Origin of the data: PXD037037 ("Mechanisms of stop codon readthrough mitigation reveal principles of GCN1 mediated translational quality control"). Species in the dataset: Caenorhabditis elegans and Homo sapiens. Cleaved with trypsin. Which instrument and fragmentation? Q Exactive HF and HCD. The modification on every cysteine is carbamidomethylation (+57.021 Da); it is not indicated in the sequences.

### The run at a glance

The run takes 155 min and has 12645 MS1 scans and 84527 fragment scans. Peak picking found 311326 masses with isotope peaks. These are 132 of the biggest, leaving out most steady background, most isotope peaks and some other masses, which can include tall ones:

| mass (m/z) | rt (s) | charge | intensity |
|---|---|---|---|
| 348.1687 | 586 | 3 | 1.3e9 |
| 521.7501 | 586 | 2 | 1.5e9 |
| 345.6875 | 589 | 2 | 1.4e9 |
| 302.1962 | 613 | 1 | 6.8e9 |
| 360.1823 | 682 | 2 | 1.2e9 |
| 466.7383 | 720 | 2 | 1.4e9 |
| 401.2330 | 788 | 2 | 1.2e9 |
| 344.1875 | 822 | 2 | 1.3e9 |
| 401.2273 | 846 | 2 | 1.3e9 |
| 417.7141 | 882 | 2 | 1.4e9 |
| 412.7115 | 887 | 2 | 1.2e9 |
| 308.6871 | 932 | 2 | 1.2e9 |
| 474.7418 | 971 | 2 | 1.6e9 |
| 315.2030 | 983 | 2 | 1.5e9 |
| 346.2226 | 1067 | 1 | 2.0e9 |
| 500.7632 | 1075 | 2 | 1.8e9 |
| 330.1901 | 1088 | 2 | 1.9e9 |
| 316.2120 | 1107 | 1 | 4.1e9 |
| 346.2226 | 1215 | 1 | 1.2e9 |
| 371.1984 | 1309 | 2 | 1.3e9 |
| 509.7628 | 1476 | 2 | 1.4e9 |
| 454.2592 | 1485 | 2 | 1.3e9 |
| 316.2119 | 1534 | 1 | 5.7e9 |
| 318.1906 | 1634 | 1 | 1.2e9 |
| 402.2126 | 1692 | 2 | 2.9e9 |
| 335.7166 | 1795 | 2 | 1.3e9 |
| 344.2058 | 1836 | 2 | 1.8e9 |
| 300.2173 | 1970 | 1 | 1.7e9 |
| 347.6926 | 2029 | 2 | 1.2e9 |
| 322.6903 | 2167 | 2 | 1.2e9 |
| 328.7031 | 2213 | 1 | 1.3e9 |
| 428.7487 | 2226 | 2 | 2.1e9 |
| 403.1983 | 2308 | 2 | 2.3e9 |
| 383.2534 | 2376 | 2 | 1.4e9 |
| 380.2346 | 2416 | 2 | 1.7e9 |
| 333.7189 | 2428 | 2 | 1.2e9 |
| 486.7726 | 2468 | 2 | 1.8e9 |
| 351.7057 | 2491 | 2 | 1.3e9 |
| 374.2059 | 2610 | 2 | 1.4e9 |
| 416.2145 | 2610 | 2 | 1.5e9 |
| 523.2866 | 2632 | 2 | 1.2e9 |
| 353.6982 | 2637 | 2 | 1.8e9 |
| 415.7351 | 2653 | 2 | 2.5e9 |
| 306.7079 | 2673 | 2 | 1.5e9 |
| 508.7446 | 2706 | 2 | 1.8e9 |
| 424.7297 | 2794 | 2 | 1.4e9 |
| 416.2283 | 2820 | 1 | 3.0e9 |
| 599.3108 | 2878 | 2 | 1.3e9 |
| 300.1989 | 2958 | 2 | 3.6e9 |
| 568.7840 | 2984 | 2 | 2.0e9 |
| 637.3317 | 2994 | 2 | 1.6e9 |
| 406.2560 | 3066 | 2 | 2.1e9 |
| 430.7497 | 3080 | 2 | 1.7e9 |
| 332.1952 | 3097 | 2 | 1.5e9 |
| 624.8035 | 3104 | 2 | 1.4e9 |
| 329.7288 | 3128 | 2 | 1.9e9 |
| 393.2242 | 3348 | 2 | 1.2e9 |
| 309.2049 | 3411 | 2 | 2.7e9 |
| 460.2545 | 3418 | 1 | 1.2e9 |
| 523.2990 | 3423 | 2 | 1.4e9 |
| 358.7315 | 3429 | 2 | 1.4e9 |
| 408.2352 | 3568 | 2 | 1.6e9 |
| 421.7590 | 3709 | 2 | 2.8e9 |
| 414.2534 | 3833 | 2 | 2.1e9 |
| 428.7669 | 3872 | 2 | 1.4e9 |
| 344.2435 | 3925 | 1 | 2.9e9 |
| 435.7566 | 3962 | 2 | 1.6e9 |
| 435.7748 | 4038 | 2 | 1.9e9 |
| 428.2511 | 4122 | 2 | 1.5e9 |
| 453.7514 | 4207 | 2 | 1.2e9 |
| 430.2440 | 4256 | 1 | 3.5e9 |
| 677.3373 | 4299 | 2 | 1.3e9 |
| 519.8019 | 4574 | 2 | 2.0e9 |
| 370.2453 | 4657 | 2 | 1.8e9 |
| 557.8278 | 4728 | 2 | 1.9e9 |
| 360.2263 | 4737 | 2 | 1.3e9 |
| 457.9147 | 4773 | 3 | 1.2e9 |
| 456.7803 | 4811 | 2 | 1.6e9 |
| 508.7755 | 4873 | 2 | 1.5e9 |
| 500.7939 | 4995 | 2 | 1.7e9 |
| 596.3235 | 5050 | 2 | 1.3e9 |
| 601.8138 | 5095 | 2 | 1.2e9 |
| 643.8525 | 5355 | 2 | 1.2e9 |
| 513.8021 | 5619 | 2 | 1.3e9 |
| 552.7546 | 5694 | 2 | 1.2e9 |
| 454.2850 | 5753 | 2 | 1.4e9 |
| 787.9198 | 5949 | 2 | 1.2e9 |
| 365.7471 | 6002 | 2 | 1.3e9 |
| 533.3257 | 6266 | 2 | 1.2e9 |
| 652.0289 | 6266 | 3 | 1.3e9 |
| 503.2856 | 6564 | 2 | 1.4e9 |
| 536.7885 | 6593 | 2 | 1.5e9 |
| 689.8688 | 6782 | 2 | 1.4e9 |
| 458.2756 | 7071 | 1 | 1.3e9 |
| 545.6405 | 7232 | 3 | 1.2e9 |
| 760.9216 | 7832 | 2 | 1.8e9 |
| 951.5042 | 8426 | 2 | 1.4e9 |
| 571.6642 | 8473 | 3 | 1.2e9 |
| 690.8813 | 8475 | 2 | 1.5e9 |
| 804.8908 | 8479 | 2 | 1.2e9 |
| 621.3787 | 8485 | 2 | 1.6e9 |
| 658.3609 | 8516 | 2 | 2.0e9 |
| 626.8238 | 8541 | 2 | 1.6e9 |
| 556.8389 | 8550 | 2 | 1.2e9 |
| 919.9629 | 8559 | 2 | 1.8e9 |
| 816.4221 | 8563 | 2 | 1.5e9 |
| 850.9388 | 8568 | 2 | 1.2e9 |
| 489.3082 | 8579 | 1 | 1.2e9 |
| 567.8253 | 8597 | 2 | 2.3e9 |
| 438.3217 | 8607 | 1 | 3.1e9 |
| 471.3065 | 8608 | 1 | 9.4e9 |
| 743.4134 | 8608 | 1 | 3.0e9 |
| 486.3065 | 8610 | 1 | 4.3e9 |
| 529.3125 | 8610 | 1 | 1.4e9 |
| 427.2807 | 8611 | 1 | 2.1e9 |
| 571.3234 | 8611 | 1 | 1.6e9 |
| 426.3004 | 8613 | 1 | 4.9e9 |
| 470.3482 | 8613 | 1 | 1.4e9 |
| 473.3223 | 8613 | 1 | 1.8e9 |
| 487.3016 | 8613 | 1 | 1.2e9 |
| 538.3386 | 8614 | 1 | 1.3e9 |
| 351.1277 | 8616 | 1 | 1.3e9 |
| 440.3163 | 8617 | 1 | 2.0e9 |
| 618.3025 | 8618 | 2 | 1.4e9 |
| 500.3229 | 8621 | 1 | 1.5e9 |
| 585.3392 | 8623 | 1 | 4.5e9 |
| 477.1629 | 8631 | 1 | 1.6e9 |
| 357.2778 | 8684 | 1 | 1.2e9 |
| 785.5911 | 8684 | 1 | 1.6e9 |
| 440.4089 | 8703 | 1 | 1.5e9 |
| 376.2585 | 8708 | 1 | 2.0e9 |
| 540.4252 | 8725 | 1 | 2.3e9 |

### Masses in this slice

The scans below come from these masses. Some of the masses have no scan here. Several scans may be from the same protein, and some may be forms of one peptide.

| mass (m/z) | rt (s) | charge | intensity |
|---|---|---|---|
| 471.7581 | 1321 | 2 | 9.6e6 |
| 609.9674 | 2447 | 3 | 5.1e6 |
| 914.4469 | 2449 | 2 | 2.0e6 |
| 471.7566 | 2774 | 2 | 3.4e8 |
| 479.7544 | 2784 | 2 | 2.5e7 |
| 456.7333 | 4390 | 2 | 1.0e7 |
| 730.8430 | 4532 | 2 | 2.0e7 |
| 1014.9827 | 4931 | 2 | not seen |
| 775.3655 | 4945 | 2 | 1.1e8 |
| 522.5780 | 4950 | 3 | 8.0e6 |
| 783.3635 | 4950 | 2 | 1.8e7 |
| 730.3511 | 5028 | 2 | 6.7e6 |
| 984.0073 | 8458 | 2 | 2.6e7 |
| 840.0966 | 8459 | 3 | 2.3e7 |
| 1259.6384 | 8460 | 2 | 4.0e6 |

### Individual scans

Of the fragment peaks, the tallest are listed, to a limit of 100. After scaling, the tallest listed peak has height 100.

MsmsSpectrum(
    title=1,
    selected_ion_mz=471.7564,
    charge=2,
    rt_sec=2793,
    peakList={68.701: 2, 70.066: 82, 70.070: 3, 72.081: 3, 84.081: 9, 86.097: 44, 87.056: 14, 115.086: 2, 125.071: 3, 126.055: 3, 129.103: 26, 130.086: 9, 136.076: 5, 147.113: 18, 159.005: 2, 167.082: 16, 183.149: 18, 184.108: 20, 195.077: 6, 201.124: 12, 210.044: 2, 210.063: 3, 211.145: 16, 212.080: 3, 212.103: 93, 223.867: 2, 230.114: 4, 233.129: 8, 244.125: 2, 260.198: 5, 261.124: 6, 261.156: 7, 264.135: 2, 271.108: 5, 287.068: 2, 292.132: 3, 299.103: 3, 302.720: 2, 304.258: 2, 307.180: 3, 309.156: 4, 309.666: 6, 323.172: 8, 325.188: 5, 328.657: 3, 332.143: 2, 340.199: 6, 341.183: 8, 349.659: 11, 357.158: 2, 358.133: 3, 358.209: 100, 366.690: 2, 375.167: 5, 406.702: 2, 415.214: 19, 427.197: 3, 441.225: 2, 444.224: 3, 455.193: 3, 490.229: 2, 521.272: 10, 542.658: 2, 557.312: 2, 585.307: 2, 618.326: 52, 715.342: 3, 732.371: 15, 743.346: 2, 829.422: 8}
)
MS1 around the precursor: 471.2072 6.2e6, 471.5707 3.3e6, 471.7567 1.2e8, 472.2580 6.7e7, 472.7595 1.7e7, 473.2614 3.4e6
Top hit: LPNPYPNK
ID confidence: very strong, 99%
Competing matches: none
From: Cytochrome c domain-containing protein (cyc-1, Q18853)
Ions assigned: 358.209 = y3; 212.103 = PN internal; 70.066 = imm. P; 618.326 = y5; 86.097 = imm. L/I; 129.103 = y1-H2O; 184.108 = PN-CO internal; 415.214 = y7 2+; 147.113 = y1; 183.149 = a2; 211.145 = b2; 732.371 = y6; 87.056 = imm. N; 521.272 = y4; 84.081 = imm. K-NH3; 130.086 = y1-NH3; 829.422 = y7; 341.183 = y3-NH3; 233.129 = PY-CO internal; 261.156 = y2; 340.199 = y3-H2O; 309.666 = y5 2+; 261.124 = PY internal; 136.076 = imm. Y; 375.167 = NPY internal; 325.188 = b3; 309.156 = PNP internal; 715.342 = y6-NH3; 307.180 = b3-H2O; 585.307 = b5; 406.702 = y7-NH3 2+; 557.312 = a5; 366.690 = y6 2+

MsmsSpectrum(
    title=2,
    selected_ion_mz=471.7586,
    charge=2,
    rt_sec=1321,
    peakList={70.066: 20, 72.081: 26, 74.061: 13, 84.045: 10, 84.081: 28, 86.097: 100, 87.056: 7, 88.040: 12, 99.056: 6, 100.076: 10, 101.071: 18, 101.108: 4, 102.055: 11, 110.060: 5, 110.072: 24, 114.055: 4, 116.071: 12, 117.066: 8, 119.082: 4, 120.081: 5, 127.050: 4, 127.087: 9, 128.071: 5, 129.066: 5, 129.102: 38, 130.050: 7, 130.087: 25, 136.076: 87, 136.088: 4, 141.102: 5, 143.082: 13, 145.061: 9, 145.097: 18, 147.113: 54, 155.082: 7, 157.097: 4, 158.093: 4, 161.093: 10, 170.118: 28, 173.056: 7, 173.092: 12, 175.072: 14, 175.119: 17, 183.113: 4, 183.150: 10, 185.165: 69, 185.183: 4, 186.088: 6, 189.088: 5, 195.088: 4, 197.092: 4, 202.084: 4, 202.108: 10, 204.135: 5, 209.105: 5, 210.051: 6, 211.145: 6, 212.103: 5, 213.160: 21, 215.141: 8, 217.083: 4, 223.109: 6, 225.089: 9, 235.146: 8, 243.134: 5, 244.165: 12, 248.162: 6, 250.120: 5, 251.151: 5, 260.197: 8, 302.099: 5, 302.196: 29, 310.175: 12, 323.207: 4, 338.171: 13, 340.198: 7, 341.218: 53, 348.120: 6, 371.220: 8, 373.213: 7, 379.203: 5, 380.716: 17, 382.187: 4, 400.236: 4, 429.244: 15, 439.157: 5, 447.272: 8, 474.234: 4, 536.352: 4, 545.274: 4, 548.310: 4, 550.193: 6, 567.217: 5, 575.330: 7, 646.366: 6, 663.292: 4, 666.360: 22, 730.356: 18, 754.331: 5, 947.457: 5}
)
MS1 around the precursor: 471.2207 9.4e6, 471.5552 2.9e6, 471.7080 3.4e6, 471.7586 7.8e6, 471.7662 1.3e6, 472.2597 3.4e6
Top hit: IVGQGM(+15.99)PPK
ID confidence: very strong, 98%
Competing matches: none
From: RNA helicase (vbh-1, Q65XX1)
Ions assigned: 86.097 = imm. L/I; 185.165 = a2; 147.113 = y1; 341.218 = y3; 129.102 = y1-H2O; 84.081 = imm. K-NH3; 72.081 = imm. V; 130.087 = y1-NH3; 666.360 = y7-CH4SO; 213.160 = b2; 70.066 = imm. P; 101.071 = imm. Q; 730.356 = y7; 244.165 = y2; 84.045 = imm. Q-NH3; 545.274 = y5; 323.207 = y3-H2O; 101.108 = imm. K

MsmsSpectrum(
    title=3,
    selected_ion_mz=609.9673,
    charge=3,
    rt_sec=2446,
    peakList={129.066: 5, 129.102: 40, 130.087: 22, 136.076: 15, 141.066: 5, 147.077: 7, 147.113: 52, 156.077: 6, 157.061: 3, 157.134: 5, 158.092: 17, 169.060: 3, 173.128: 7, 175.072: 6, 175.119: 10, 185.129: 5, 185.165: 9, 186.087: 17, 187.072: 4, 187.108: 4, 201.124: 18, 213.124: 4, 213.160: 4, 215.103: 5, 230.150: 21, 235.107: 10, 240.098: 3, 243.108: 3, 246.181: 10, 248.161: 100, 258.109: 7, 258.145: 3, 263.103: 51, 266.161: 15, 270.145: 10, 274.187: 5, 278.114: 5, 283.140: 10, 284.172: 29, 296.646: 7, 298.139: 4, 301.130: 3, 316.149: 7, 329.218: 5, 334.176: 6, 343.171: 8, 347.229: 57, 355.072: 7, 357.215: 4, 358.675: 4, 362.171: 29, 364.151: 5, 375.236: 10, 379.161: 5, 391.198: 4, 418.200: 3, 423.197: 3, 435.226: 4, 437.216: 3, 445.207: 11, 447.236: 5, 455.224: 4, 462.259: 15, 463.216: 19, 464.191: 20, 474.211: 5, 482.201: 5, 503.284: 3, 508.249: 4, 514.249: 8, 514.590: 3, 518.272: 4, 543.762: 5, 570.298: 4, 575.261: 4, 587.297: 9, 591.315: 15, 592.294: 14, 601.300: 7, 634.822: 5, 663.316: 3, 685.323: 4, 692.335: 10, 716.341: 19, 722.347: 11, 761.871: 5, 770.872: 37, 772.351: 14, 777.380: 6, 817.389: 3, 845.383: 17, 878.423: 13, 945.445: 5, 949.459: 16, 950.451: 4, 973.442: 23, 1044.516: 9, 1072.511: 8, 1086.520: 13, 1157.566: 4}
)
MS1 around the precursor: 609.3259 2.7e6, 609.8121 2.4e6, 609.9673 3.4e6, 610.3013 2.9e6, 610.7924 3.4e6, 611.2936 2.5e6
Top hit: SSIPGQTAHATGETDTVR
ID confidence: very strong, 99%
Competing matches: none
From: Apoptosis-linked gene 2-interacting protein X 1 (alx-1, P34552)
Ions assigned: 770.872 = y15 2+; 158.092 = y1-NH3; 949.459 = y9; 591.315 = y5; 1086.520 = y10; 878.423 = y8; 722.347 = y14 2+; 270.145 = b3-H2O; 375.236 = y3; 175.119 = y1; 514.249 = y15 3+; 147.077 = a2; 777.380 = y7; 175.072 = b2; 761.871 = y15-H2O 2+; 543.762 = y10 2+; 274.187 = y2; 685.323 = y13-NH3 2+; 1157.566 = y11; 157.061 = b2-H2O

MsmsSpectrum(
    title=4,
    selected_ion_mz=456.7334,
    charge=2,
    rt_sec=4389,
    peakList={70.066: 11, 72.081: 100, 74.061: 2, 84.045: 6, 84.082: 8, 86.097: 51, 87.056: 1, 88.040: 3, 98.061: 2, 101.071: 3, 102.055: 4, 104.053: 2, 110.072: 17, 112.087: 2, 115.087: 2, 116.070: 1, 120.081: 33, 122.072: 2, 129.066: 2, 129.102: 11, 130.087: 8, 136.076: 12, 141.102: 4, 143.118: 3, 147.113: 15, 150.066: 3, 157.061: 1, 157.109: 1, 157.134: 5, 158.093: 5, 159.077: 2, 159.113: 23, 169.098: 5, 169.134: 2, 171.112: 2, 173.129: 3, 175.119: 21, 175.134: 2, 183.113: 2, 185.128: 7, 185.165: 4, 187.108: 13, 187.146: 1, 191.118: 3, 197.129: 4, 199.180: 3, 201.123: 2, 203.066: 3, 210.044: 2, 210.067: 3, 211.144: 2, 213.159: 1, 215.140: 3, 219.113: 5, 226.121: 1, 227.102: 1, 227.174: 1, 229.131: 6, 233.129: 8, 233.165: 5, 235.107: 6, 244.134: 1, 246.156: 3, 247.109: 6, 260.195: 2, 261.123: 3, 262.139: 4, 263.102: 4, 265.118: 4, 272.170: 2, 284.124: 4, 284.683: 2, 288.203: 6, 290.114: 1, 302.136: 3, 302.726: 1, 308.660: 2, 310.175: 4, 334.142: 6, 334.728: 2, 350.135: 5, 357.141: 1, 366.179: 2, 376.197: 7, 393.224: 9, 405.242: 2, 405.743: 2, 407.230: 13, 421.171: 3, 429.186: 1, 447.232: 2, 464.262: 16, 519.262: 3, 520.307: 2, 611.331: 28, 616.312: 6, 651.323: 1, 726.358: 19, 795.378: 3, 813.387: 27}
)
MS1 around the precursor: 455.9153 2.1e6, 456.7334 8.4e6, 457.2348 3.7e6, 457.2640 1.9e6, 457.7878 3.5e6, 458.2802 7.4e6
Top hit: VSDFAFAR
ID confidence: very strong, 99%
Competing matches: none
From: Apoptosis-linked gene 2-interacting protein X 1 (alx-1, P34552)
Ions assigned: 72.081 = imm. V; 120.081 = imm. F; 611.331 = y5; 813.387 = y7; 159.113 = a2; 175.119 = y1; 726.358 = y6; 464.262 = y4; 187.108 = b2; 393.224 = y3; 376.197 = y3-NH3; 334.142 = DFA internal; 229.131 = y2-NH3; 235.107 = DF-CO internal; 169.098 = b2-H2O; 219.113 = FA internal; 350.135 = SDF internal; 158.093 = y1-NH3; 263.102 = DF internal; 284.124 = b3-H2O; 246.156 = y2; 302.136 = b3; 191.118 = FA-CO internal; 203.066 = SD internal; 421.171 = SDFA internal; 88.040 = imm. D; 795.378 = y7-H2O; 366.179 = FAF internal; 447.232 = y4-NH3; 112.087 = imm. R-NH3; 157.109 = y1-H2O

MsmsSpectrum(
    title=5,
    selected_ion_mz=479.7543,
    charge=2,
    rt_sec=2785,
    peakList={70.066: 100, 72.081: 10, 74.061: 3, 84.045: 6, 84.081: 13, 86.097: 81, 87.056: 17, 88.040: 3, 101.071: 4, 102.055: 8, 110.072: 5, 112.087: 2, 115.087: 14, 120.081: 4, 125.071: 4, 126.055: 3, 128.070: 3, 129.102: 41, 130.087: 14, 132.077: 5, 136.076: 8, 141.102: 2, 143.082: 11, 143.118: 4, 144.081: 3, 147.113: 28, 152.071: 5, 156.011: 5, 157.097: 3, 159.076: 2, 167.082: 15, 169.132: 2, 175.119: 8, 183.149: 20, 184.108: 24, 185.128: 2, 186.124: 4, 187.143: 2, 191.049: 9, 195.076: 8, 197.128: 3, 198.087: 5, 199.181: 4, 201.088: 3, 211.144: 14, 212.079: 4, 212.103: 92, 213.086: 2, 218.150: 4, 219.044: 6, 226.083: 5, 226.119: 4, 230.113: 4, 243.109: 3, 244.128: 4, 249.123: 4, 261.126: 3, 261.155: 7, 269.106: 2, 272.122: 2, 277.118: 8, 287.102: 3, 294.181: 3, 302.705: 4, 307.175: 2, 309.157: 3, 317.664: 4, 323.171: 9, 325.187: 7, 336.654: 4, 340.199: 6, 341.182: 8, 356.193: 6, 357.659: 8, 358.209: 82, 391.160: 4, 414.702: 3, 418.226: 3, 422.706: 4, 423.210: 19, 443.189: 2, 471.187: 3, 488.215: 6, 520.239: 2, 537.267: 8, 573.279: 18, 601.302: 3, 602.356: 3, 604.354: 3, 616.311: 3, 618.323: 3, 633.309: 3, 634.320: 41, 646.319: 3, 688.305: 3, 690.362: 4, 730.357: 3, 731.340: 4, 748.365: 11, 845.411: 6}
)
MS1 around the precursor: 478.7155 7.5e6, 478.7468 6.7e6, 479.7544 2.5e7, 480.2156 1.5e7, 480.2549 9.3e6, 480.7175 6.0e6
Top hit: LPNP(+15.99)YPNK
ID confidence: very weak, 35%
Competing matches: none of these (moderate, 65%)
From: Cytochrome c domain-containing protein (cyc-1, Q18853), if the peptide is right
Ions assigned: 70.066 = imm. P; 212.103 = PN internal; 358.209 = y3; 86.097 = imm. L/I; 634.320 = y5; 129.102 = y1-H2O; 147.113 = y1; 184.108 = PN-CO internal; 183.149 = a2; 423.210 = y7 2+; 87.056 = imm. N; 211.144 = b2; 130.087 = y1-NH3; 84.081 = imm. K-NH3; 748.365 = y6; 277.118 = P(+15.99)Y internal; 136.076 = imm. Y; 341.182 = y3-NH3; 261.155 = y2; 325.187 = b3; 845.411 = y7; 340.199 = y3-H2O; 488.215 = PNP(+15.99)Y internal; 391.160 = NP(+15.99)Y internal; 731.340 = y6-NH3; 249.123 = P(+15.99)Y-CO internal; 317.664 = y5 2+; 244.128 = y2-NH3; 414.702 = y7-NH3 2+; 601.302 = b5; 307.175 = b3-H2O

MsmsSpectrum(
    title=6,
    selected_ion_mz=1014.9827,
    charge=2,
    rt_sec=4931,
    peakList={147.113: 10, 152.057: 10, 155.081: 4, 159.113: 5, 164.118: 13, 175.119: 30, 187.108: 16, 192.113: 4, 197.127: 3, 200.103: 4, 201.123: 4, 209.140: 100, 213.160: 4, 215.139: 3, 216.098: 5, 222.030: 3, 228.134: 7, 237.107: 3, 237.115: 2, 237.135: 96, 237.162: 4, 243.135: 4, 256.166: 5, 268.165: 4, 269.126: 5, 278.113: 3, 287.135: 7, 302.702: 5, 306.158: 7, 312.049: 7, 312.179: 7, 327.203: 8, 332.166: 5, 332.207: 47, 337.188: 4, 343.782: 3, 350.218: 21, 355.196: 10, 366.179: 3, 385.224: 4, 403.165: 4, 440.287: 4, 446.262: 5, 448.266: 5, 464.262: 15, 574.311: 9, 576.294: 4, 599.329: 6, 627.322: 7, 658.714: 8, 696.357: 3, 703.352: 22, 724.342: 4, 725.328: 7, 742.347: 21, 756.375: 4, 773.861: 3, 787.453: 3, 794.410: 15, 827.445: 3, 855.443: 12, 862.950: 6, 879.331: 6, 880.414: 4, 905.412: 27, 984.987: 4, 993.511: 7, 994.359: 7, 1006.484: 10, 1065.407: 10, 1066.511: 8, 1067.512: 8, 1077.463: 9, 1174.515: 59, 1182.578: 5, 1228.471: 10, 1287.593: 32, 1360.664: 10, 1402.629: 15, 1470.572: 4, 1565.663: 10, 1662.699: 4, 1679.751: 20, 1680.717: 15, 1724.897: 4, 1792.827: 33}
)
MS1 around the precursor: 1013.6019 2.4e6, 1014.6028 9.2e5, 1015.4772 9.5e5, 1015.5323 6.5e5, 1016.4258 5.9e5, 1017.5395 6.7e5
Top hit: HVINYDLPGDSDEYVHR
ID confidence: strong, 90%
Competing matches: none
From: RNA helicase (vbh-1, Q65XX1)
Ions assigned: 209.140 = a2; 237.135 = b2; 1174.515 = y10; 332.207 = b3-H2O; 1792.827 = y15; 1287.593 = y11; 175.119 = y1; 905.412 = y7; 703.352 = y5; 350.218 = b3; 742.347 = b6; 1679.751 = y14; 1402.629 = y12; 464.262 = b4; 855.443 = b7; 1565.663 = y13; 574.311 = y4; 1077.463 = y9; 327.203 = VIN internal; 228.134 = IN internal; 725.328 = b6-NH3; 312.179 = y2; 627.322 = b5; 599.329 = a5; 268.165 = LPG internal; 724.342 = b6-H2O; 213.160 = VI internal; 155.081 = PG internal; 1662.699 = y14-NH3; 827.445 = a7; 278.113 = NY internal

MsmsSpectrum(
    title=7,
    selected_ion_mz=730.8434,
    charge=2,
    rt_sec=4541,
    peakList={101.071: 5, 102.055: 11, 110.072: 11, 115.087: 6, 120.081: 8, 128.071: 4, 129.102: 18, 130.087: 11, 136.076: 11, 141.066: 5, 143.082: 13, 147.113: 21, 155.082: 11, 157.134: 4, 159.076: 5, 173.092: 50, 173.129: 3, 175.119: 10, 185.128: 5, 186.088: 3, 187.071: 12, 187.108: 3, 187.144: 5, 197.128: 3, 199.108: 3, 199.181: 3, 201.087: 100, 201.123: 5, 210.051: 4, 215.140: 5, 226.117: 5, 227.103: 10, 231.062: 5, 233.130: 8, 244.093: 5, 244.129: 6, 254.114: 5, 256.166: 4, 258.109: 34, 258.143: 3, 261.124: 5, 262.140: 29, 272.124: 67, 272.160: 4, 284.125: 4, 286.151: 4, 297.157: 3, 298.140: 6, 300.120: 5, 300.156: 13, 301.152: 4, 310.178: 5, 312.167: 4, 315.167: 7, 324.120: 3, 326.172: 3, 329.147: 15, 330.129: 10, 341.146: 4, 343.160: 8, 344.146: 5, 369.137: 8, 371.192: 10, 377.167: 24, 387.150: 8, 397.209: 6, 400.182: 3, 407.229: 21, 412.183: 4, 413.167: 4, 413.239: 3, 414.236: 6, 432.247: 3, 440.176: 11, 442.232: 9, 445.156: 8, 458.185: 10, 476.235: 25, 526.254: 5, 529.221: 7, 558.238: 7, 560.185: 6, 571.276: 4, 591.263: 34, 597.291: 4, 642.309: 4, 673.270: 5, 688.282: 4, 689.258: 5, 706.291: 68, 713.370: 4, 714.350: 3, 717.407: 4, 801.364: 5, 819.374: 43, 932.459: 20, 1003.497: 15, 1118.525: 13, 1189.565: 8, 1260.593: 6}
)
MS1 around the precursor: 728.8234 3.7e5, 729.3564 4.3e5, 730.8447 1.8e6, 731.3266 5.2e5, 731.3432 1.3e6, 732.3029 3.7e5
Top hit: AEAADALIN(+0.98)DVDDK
ID confidence: very strong, 99%
Competing matches: none
From: Cytochrome c domain-containing protein (cyc-1, Q18853)
Ions assigned: 201.087 = b2; 706.291 = y6; 272.124 = b3; 173.092 = a2; 819.374 = y7; 258.109 = AAD internal; 591.263 = y5; 262.140 = y2; 476.235 = y4; 377.167 = y3; 147.113 = y1; 932.459 = y8; 129.102 = y1-H2O; 329.147 = AADA internal; 1003.497 = y9; 300.156 = DAL internal; 1118.525 = y10; 143.082 = AA internal; 187.071 = AD internal; 102.055 = imm. E; 130.087 = y1-NH3; 440.176 = b5-H2O; 458.185 = b5; 371.192 = ADAL internal; 330.129 = N(+0.98)DV internal; 387.150 = EAAD internal; 445.156 = N(+0.98)DVD internal; 1189.565 = y11; 343.160 = b4; 315.167 = a4; 529.221 = b6; 115.087 = AA-CO internal; 244.129 = a3; 1260.593 = y12; 344.146 = IN(+0.98)D internal; 254.114 = b3-H2O; 159.076 = AD-CO internal; 185.128 = AL internal; 689.258 = y6-NH3; 801.364 = y7-H2O; 231.062 = N(+0.98)D internal; 688.282 = y6-H2O; 642.309 = b7; 157.134 = AL-CO internal; 413.239 = DALI internal

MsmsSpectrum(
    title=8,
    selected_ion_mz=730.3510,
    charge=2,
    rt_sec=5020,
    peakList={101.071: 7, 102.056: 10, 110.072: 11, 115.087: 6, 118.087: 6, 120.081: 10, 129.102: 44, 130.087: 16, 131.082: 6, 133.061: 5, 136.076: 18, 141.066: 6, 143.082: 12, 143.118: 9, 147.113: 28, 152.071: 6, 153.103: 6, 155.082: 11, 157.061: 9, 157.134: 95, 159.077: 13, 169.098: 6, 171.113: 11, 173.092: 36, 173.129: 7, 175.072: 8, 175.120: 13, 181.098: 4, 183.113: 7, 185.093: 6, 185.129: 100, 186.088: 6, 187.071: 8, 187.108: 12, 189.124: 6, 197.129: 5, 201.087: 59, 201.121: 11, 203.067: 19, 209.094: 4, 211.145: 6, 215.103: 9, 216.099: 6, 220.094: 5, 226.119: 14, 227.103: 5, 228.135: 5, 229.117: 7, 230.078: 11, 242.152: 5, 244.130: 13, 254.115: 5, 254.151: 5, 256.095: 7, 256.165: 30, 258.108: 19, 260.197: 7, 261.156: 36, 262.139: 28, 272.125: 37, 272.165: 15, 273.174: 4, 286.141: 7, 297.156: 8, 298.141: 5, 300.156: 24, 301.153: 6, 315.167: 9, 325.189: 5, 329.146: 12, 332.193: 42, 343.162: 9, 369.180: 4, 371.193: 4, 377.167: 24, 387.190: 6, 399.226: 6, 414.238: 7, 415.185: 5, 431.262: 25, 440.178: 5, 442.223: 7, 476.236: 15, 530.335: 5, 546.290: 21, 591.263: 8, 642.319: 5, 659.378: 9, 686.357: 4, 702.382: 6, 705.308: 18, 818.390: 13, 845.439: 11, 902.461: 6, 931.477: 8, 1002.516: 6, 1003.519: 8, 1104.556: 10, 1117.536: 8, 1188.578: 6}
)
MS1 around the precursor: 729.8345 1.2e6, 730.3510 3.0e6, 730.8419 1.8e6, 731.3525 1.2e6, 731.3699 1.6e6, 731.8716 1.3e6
Relative to scan 7, this peptide measures about 0.98 Da lighter. The peaks in common include scan 7's b3, b4, b7, y1, y2, y3, y4 and y5. Shifted by that mass: that scan's y6 to 705.308, y7 to 818.390, y8 to 931.477, y9 to 1002.516, y10 to 1117.536.
Top hit: AEAADALINDVDDK
ID confidence: very strong, 99%
Competing matches: none
From: Cytochrome c domain-containing protein (cyc-1, Q18853)
Ions assigned: 201.087 = b2; 129.102 = y1-H2O; 272.125 = b3; 173.092 = a2; 262.139 = y2; 147.113 = y1; 300.156 = DAL internal; 377.167 = y3; 258.108 = AAD internal; 705.308 = y6; 130.087 = y1-NH3; 476.236 = y4; 818.390 = y7; 244.130 = a3; 329.146 = NDV internal; 102.056 = imm. E; 343.162 = b4; 315.167 = a4; 1117.536 = y10; 931.477 = y8; 591.263 = y5; 1002.516 = y9; 1188.578 = y11; 440.178 = b5-H2O; 254.115 = b3-H2O; 642.319 = b7; 371.193 = ADAL internal

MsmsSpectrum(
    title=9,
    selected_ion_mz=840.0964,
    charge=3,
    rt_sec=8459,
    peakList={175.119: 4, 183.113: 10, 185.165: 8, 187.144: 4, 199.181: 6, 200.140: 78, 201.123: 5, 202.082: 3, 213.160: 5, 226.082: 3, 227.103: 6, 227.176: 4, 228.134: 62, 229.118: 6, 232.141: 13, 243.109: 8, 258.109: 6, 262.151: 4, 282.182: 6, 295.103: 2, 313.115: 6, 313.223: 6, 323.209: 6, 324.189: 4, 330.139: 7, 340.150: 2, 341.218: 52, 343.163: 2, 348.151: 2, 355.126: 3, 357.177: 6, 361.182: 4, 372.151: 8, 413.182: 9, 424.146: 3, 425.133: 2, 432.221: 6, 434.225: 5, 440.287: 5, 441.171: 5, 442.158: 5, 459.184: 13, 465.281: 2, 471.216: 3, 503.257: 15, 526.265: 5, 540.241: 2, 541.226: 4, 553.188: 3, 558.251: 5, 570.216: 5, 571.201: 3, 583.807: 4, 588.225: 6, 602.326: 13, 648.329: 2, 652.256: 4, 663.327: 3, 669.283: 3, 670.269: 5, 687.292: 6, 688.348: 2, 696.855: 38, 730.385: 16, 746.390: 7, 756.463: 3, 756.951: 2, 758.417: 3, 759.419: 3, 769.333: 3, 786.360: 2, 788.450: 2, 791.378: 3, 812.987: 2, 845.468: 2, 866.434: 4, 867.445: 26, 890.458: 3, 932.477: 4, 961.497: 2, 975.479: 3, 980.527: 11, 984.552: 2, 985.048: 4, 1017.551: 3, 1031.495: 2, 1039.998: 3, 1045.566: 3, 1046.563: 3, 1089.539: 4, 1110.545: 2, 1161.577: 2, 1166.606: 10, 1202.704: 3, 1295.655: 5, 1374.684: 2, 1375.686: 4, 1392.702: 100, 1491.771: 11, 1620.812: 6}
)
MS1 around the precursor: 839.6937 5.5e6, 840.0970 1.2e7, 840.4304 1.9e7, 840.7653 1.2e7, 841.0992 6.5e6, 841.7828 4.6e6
Top hit: NLIVESNQEVPEWLHQVAAEGR
ID confidence: very strong, 99%
Competing matches: none
From: RNA helicase (vbh-1, Q65XX1)
Ions assigned: 1392.702 = y12; 200.140 = a2; 228.134 = b2; 341.218 = b3; 696.855 = y12 2+; 867.445 = y8; 730.385 = y7; 503.257 = y5; 459.184 = ESNQ internal; 232.141 = y2; 602.326 = y6; 980.527 = y9; 1491.771 = y13; 1166.606 = y10; 413.182 = PEW internal; 185.165 = IV-CO internal; 243.109 = NQ internal; 372.151 = NQE internal; 330.139 = SNQ internal; 746.390 = y13 2+; 258.109 = QE internal; 199.181 = LI-CO internal; 432.221 = y4; 227.103 = PE internal; 229.118 = VE internal; 313.223 = a3; 1620.812 = y14; 323.209 = b3-H2O; 357.177 = QEV internal; 213.160 = IV internal; 201.123 = VE-CO internal; 434.225 = y8 2+; 440.287 = b4; 526.265 = PEWL internal; 1295.655 = y11; 175.119 = y1; 1375.686 = y12-NH3; 866.434 = y15-NH3 2+; 324.189 = b3-NH3; 227.176 = LI internal; 1089.539 = y19 2+; 583.807 = y10 2+; 361.182 = y3; 975.479 = y17 2+; 202.082 = SN internal; 1039.998 = y18 2+; 663.327 = PEWLH internal; 1031.495 = y18-NH3 2+; 688.348 = y12-NH3 2+; 648.329 = y11 2+; 1374.684 = y12-H2O

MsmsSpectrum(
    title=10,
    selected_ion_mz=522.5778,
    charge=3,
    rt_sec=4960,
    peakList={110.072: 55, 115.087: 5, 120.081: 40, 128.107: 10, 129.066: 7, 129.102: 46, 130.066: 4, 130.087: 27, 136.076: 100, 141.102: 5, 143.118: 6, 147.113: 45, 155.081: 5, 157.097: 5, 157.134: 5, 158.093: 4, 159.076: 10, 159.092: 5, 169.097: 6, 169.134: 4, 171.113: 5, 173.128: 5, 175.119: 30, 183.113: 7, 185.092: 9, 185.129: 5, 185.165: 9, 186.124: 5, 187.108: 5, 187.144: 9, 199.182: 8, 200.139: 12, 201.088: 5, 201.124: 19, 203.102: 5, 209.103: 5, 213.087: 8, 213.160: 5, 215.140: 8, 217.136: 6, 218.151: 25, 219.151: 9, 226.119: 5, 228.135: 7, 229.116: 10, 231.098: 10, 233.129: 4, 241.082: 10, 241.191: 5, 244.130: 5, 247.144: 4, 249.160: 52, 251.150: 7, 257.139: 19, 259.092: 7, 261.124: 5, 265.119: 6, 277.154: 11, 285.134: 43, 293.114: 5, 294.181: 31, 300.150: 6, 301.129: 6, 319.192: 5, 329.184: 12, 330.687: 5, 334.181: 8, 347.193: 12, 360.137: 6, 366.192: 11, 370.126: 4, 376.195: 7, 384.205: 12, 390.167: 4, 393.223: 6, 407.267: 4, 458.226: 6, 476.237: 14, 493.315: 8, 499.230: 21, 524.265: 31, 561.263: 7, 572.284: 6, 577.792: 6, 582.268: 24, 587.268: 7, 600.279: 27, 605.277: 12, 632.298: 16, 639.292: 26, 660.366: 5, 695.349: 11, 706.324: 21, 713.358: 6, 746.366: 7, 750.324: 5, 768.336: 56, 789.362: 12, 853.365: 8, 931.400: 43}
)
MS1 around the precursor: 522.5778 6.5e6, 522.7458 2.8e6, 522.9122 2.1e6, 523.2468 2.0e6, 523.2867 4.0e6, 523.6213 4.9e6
Top hit: HFVDTIM(+15.99)TEEEAK
ID confidence: very strong, 99%
Competing matches: none
From: Cytochrome c domain-containing protein (cyc-1, Q18853)
Ions assigned: 110.072 = imm. H; 129.102 = y1-H2O; 147.113 = y1; 285.134 = b2; 120.081 = imm. F; 130.087 = y1-NH3; 600.279 = b5; 218.151 = y2; 582.268 = b5-H2O; 706.324 = y6; 499.230 = b4; 257.139 = a2; 201.124 = y2-NH3; 632.298 = y11-H2O 2+; 476.237 = y4; 605.277 = y5; 200.139 = y2-H2O; 329.184 = y3-H2O; 789.362 = y7-CH4SO; 347.193 = y3; 384.205 = b3; 695.349 = b6-H2O; 366.192 = b3-H2O; 853.365 = y7; 587.268 = y5-H2O; 713.358 = b6; 572.284 = a5; 458.226 = y4-H2O; 360.137 = TEE internal

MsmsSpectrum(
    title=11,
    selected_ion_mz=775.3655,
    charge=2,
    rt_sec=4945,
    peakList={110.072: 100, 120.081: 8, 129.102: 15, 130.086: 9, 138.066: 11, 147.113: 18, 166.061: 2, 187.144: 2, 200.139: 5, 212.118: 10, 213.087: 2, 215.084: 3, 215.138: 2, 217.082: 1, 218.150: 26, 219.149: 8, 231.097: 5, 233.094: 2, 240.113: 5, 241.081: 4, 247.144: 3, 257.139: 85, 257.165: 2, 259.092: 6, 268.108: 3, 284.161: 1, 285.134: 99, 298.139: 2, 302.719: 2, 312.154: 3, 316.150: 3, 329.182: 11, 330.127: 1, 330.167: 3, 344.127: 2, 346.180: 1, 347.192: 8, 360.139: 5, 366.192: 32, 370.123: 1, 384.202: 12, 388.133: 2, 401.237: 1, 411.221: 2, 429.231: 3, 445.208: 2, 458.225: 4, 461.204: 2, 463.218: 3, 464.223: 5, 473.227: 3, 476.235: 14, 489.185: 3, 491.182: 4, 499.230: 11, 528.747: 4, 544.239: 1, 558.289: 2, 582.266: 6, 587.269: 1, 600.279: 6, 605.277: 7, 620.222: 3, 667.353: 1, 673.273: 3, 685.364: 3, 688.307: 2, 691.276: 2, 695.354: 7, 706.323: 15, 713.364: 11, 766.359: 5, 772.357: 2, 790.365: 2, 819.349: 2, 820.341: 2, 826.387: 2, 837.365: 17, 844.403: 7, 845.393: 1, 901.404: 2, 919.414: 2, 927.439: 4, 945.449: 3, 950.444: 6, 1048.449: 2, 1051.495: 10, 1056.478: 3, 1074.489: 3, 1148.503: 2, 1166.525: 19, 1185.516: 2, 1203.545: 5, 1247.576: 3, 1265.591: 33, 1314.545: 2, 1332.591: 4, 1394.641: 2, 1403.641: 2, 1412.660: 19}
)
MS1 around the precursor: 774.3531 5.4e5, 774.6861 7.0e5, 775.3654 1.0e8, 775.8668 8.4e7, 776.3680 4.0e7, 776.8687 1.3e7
Compared with scan 10, the neutral mass is about 16.00 Da lighter. The peaks in common include scan 10's b5, b6, y1, y2, y3, y4, y5 and y6. Shifted by that mass: that scan's y7 to 837.365.
Top hit: HFVDTIMTEEEAK
ID confidence: very strong, 99%
Competing matches: none
From: Cytochrome c domain-containing protein (cyc-1, Q18853)
Ions assigned: 110.072 = imm. H; 285.134 = b2; 257.139 = a2; 1265.591 = y11; 366.192 = b3-H2O; 218.150 = y2; 1412.660 = y12; 1166.525 = y10; 147.113 = y1; 837.365 = y7; 706.323 = y6; 129.102 = y1-H2O; 476.235 = y4; 384.202 = b3; 499.230 = b4; 329.182 = y3-H2O; 713.364 = b6; 1051.495 = y9; 130.086 = y1-NH3; 219.149 = FV-CO internal; 347.192 = y3; 120.081 = imm. F; 605.277 = y5; 844.403 = b7; 695.354 = b6-H2O; 600.279 = b5; 259.092 = EE internal; 582.266 = b5-H2O; 950.444 = y8; 360.139 = TEE internal; 1203.545 = b10; 231.097 = TE internal; 766.359 = precursor-H2O 2+; 464.223 = b8-H2O 2+; 200.139 = y2-H2O; 927.439 = b8-H2O; 458.225 = y4-H2O; 491.182 = MTEE internal; 241.081 = EE-H2O internal; 528.747 = b9-H2O 2+; 247.144 = FV internal; 330.167 = y3-NH3; 1056.478 = b9-H2O; 316.150 = VDT internal; 1074.489 = b9; 429.231 = VDTI internal; 473.227 = b8 2+; 685.364 = a6; 215.084 = MT-H2O internal; 489.185 = TEEE internal; 463.218 = FVDT internal; 945.449 = b8; 1247.576 = y11-H2O; 388.133 = EEE internal; 1185.516 = b10-H2O; 461.204 = DTIM internal; 820.341 = y7-NH3; 688.307 = y6-H2O; 213.087 = TE-H2O internal; 819.349 = y7-H2O; 826.387 = b7-H2O; 233.094 = MT internal; 1394.641 = y12-H2O; 187.144 = TI-CO internal; 298.139 = VDT-H2O internal; 1148.503 = y10-H2O; 215.138 = TI internal; 370.123 = EEE-H2O internal; 346.180 = TIM internal; 330.127 = EEA internal; 217.082 = DT internal; 587.269 = y5-H2O

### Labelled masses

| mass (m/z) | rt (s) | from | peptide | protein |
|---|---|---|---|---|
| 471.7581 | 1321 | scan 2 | IVGQGM(+15.99)PPK | vbh-1 |
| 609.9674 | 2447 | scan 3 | SSIPGQTAHATGETDTVR | alx-1 |
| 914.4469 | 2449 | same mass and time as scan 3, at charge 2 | SSIPGQTAHATGETDTVR | alx-1 |
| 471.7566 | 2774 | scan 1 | LPNPYPNK | cyc-1 |
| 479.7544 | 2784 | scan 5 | LPNP(+15.99)YPNK (only a guess) | cyc-1, if the peptide is right |
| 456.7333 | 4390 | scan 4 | VSDFAFAR | alx-1 |
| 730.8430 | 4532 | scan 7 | AEAADALIN(+0.98)DVDDK | cyc-1 |
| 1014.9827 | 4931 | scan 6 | HVINYDLPGDSDEYVHR | vbh-1 |
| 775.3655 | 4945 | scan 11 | HFVDTIMTEEEAK | cyc-1 |
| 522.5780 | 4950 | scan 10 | HFVDTIM(+15.99)TEEEAK | cyc-1 |
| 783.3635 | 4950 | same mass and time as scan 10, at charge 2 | HFVDTIM(+15.99)TEEEAK | cyc-1 |
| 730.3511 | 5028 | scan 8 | AEAADALINDVDDK | cyc-1 |
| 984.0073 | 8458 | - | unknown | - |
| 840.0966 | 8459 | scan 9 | NLIVESNQEVPEWLHQVAAEGR | vbh-1 |
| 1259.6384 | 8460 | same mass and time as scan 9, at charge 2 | NLIVESNQEVPEWLHQVAAEGR | vbh-1 |

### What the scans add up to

- Scans 1, 7, 8, 10 and 11: 3 peptides of Cytochrome c domain-containing protein (cyc-1, Q18853). These scans cover residues 87-113 and 127-134 of its 285 residues. Scan 5 may belong here too.
- Scans 2, 6 and 9: 3 peptides of RNA helicase (vbh-1, Q65XX1). These scans cover residues 321-329, 469-485 and 515-536 of its 660 residues.
- Scans 3 and 4: 2 peptides of Apoptosis-linked gene 2-interacting protein X 1 (alx-1, P34552). These scans cover residues 539-556 and 697-704 of its 882 residues.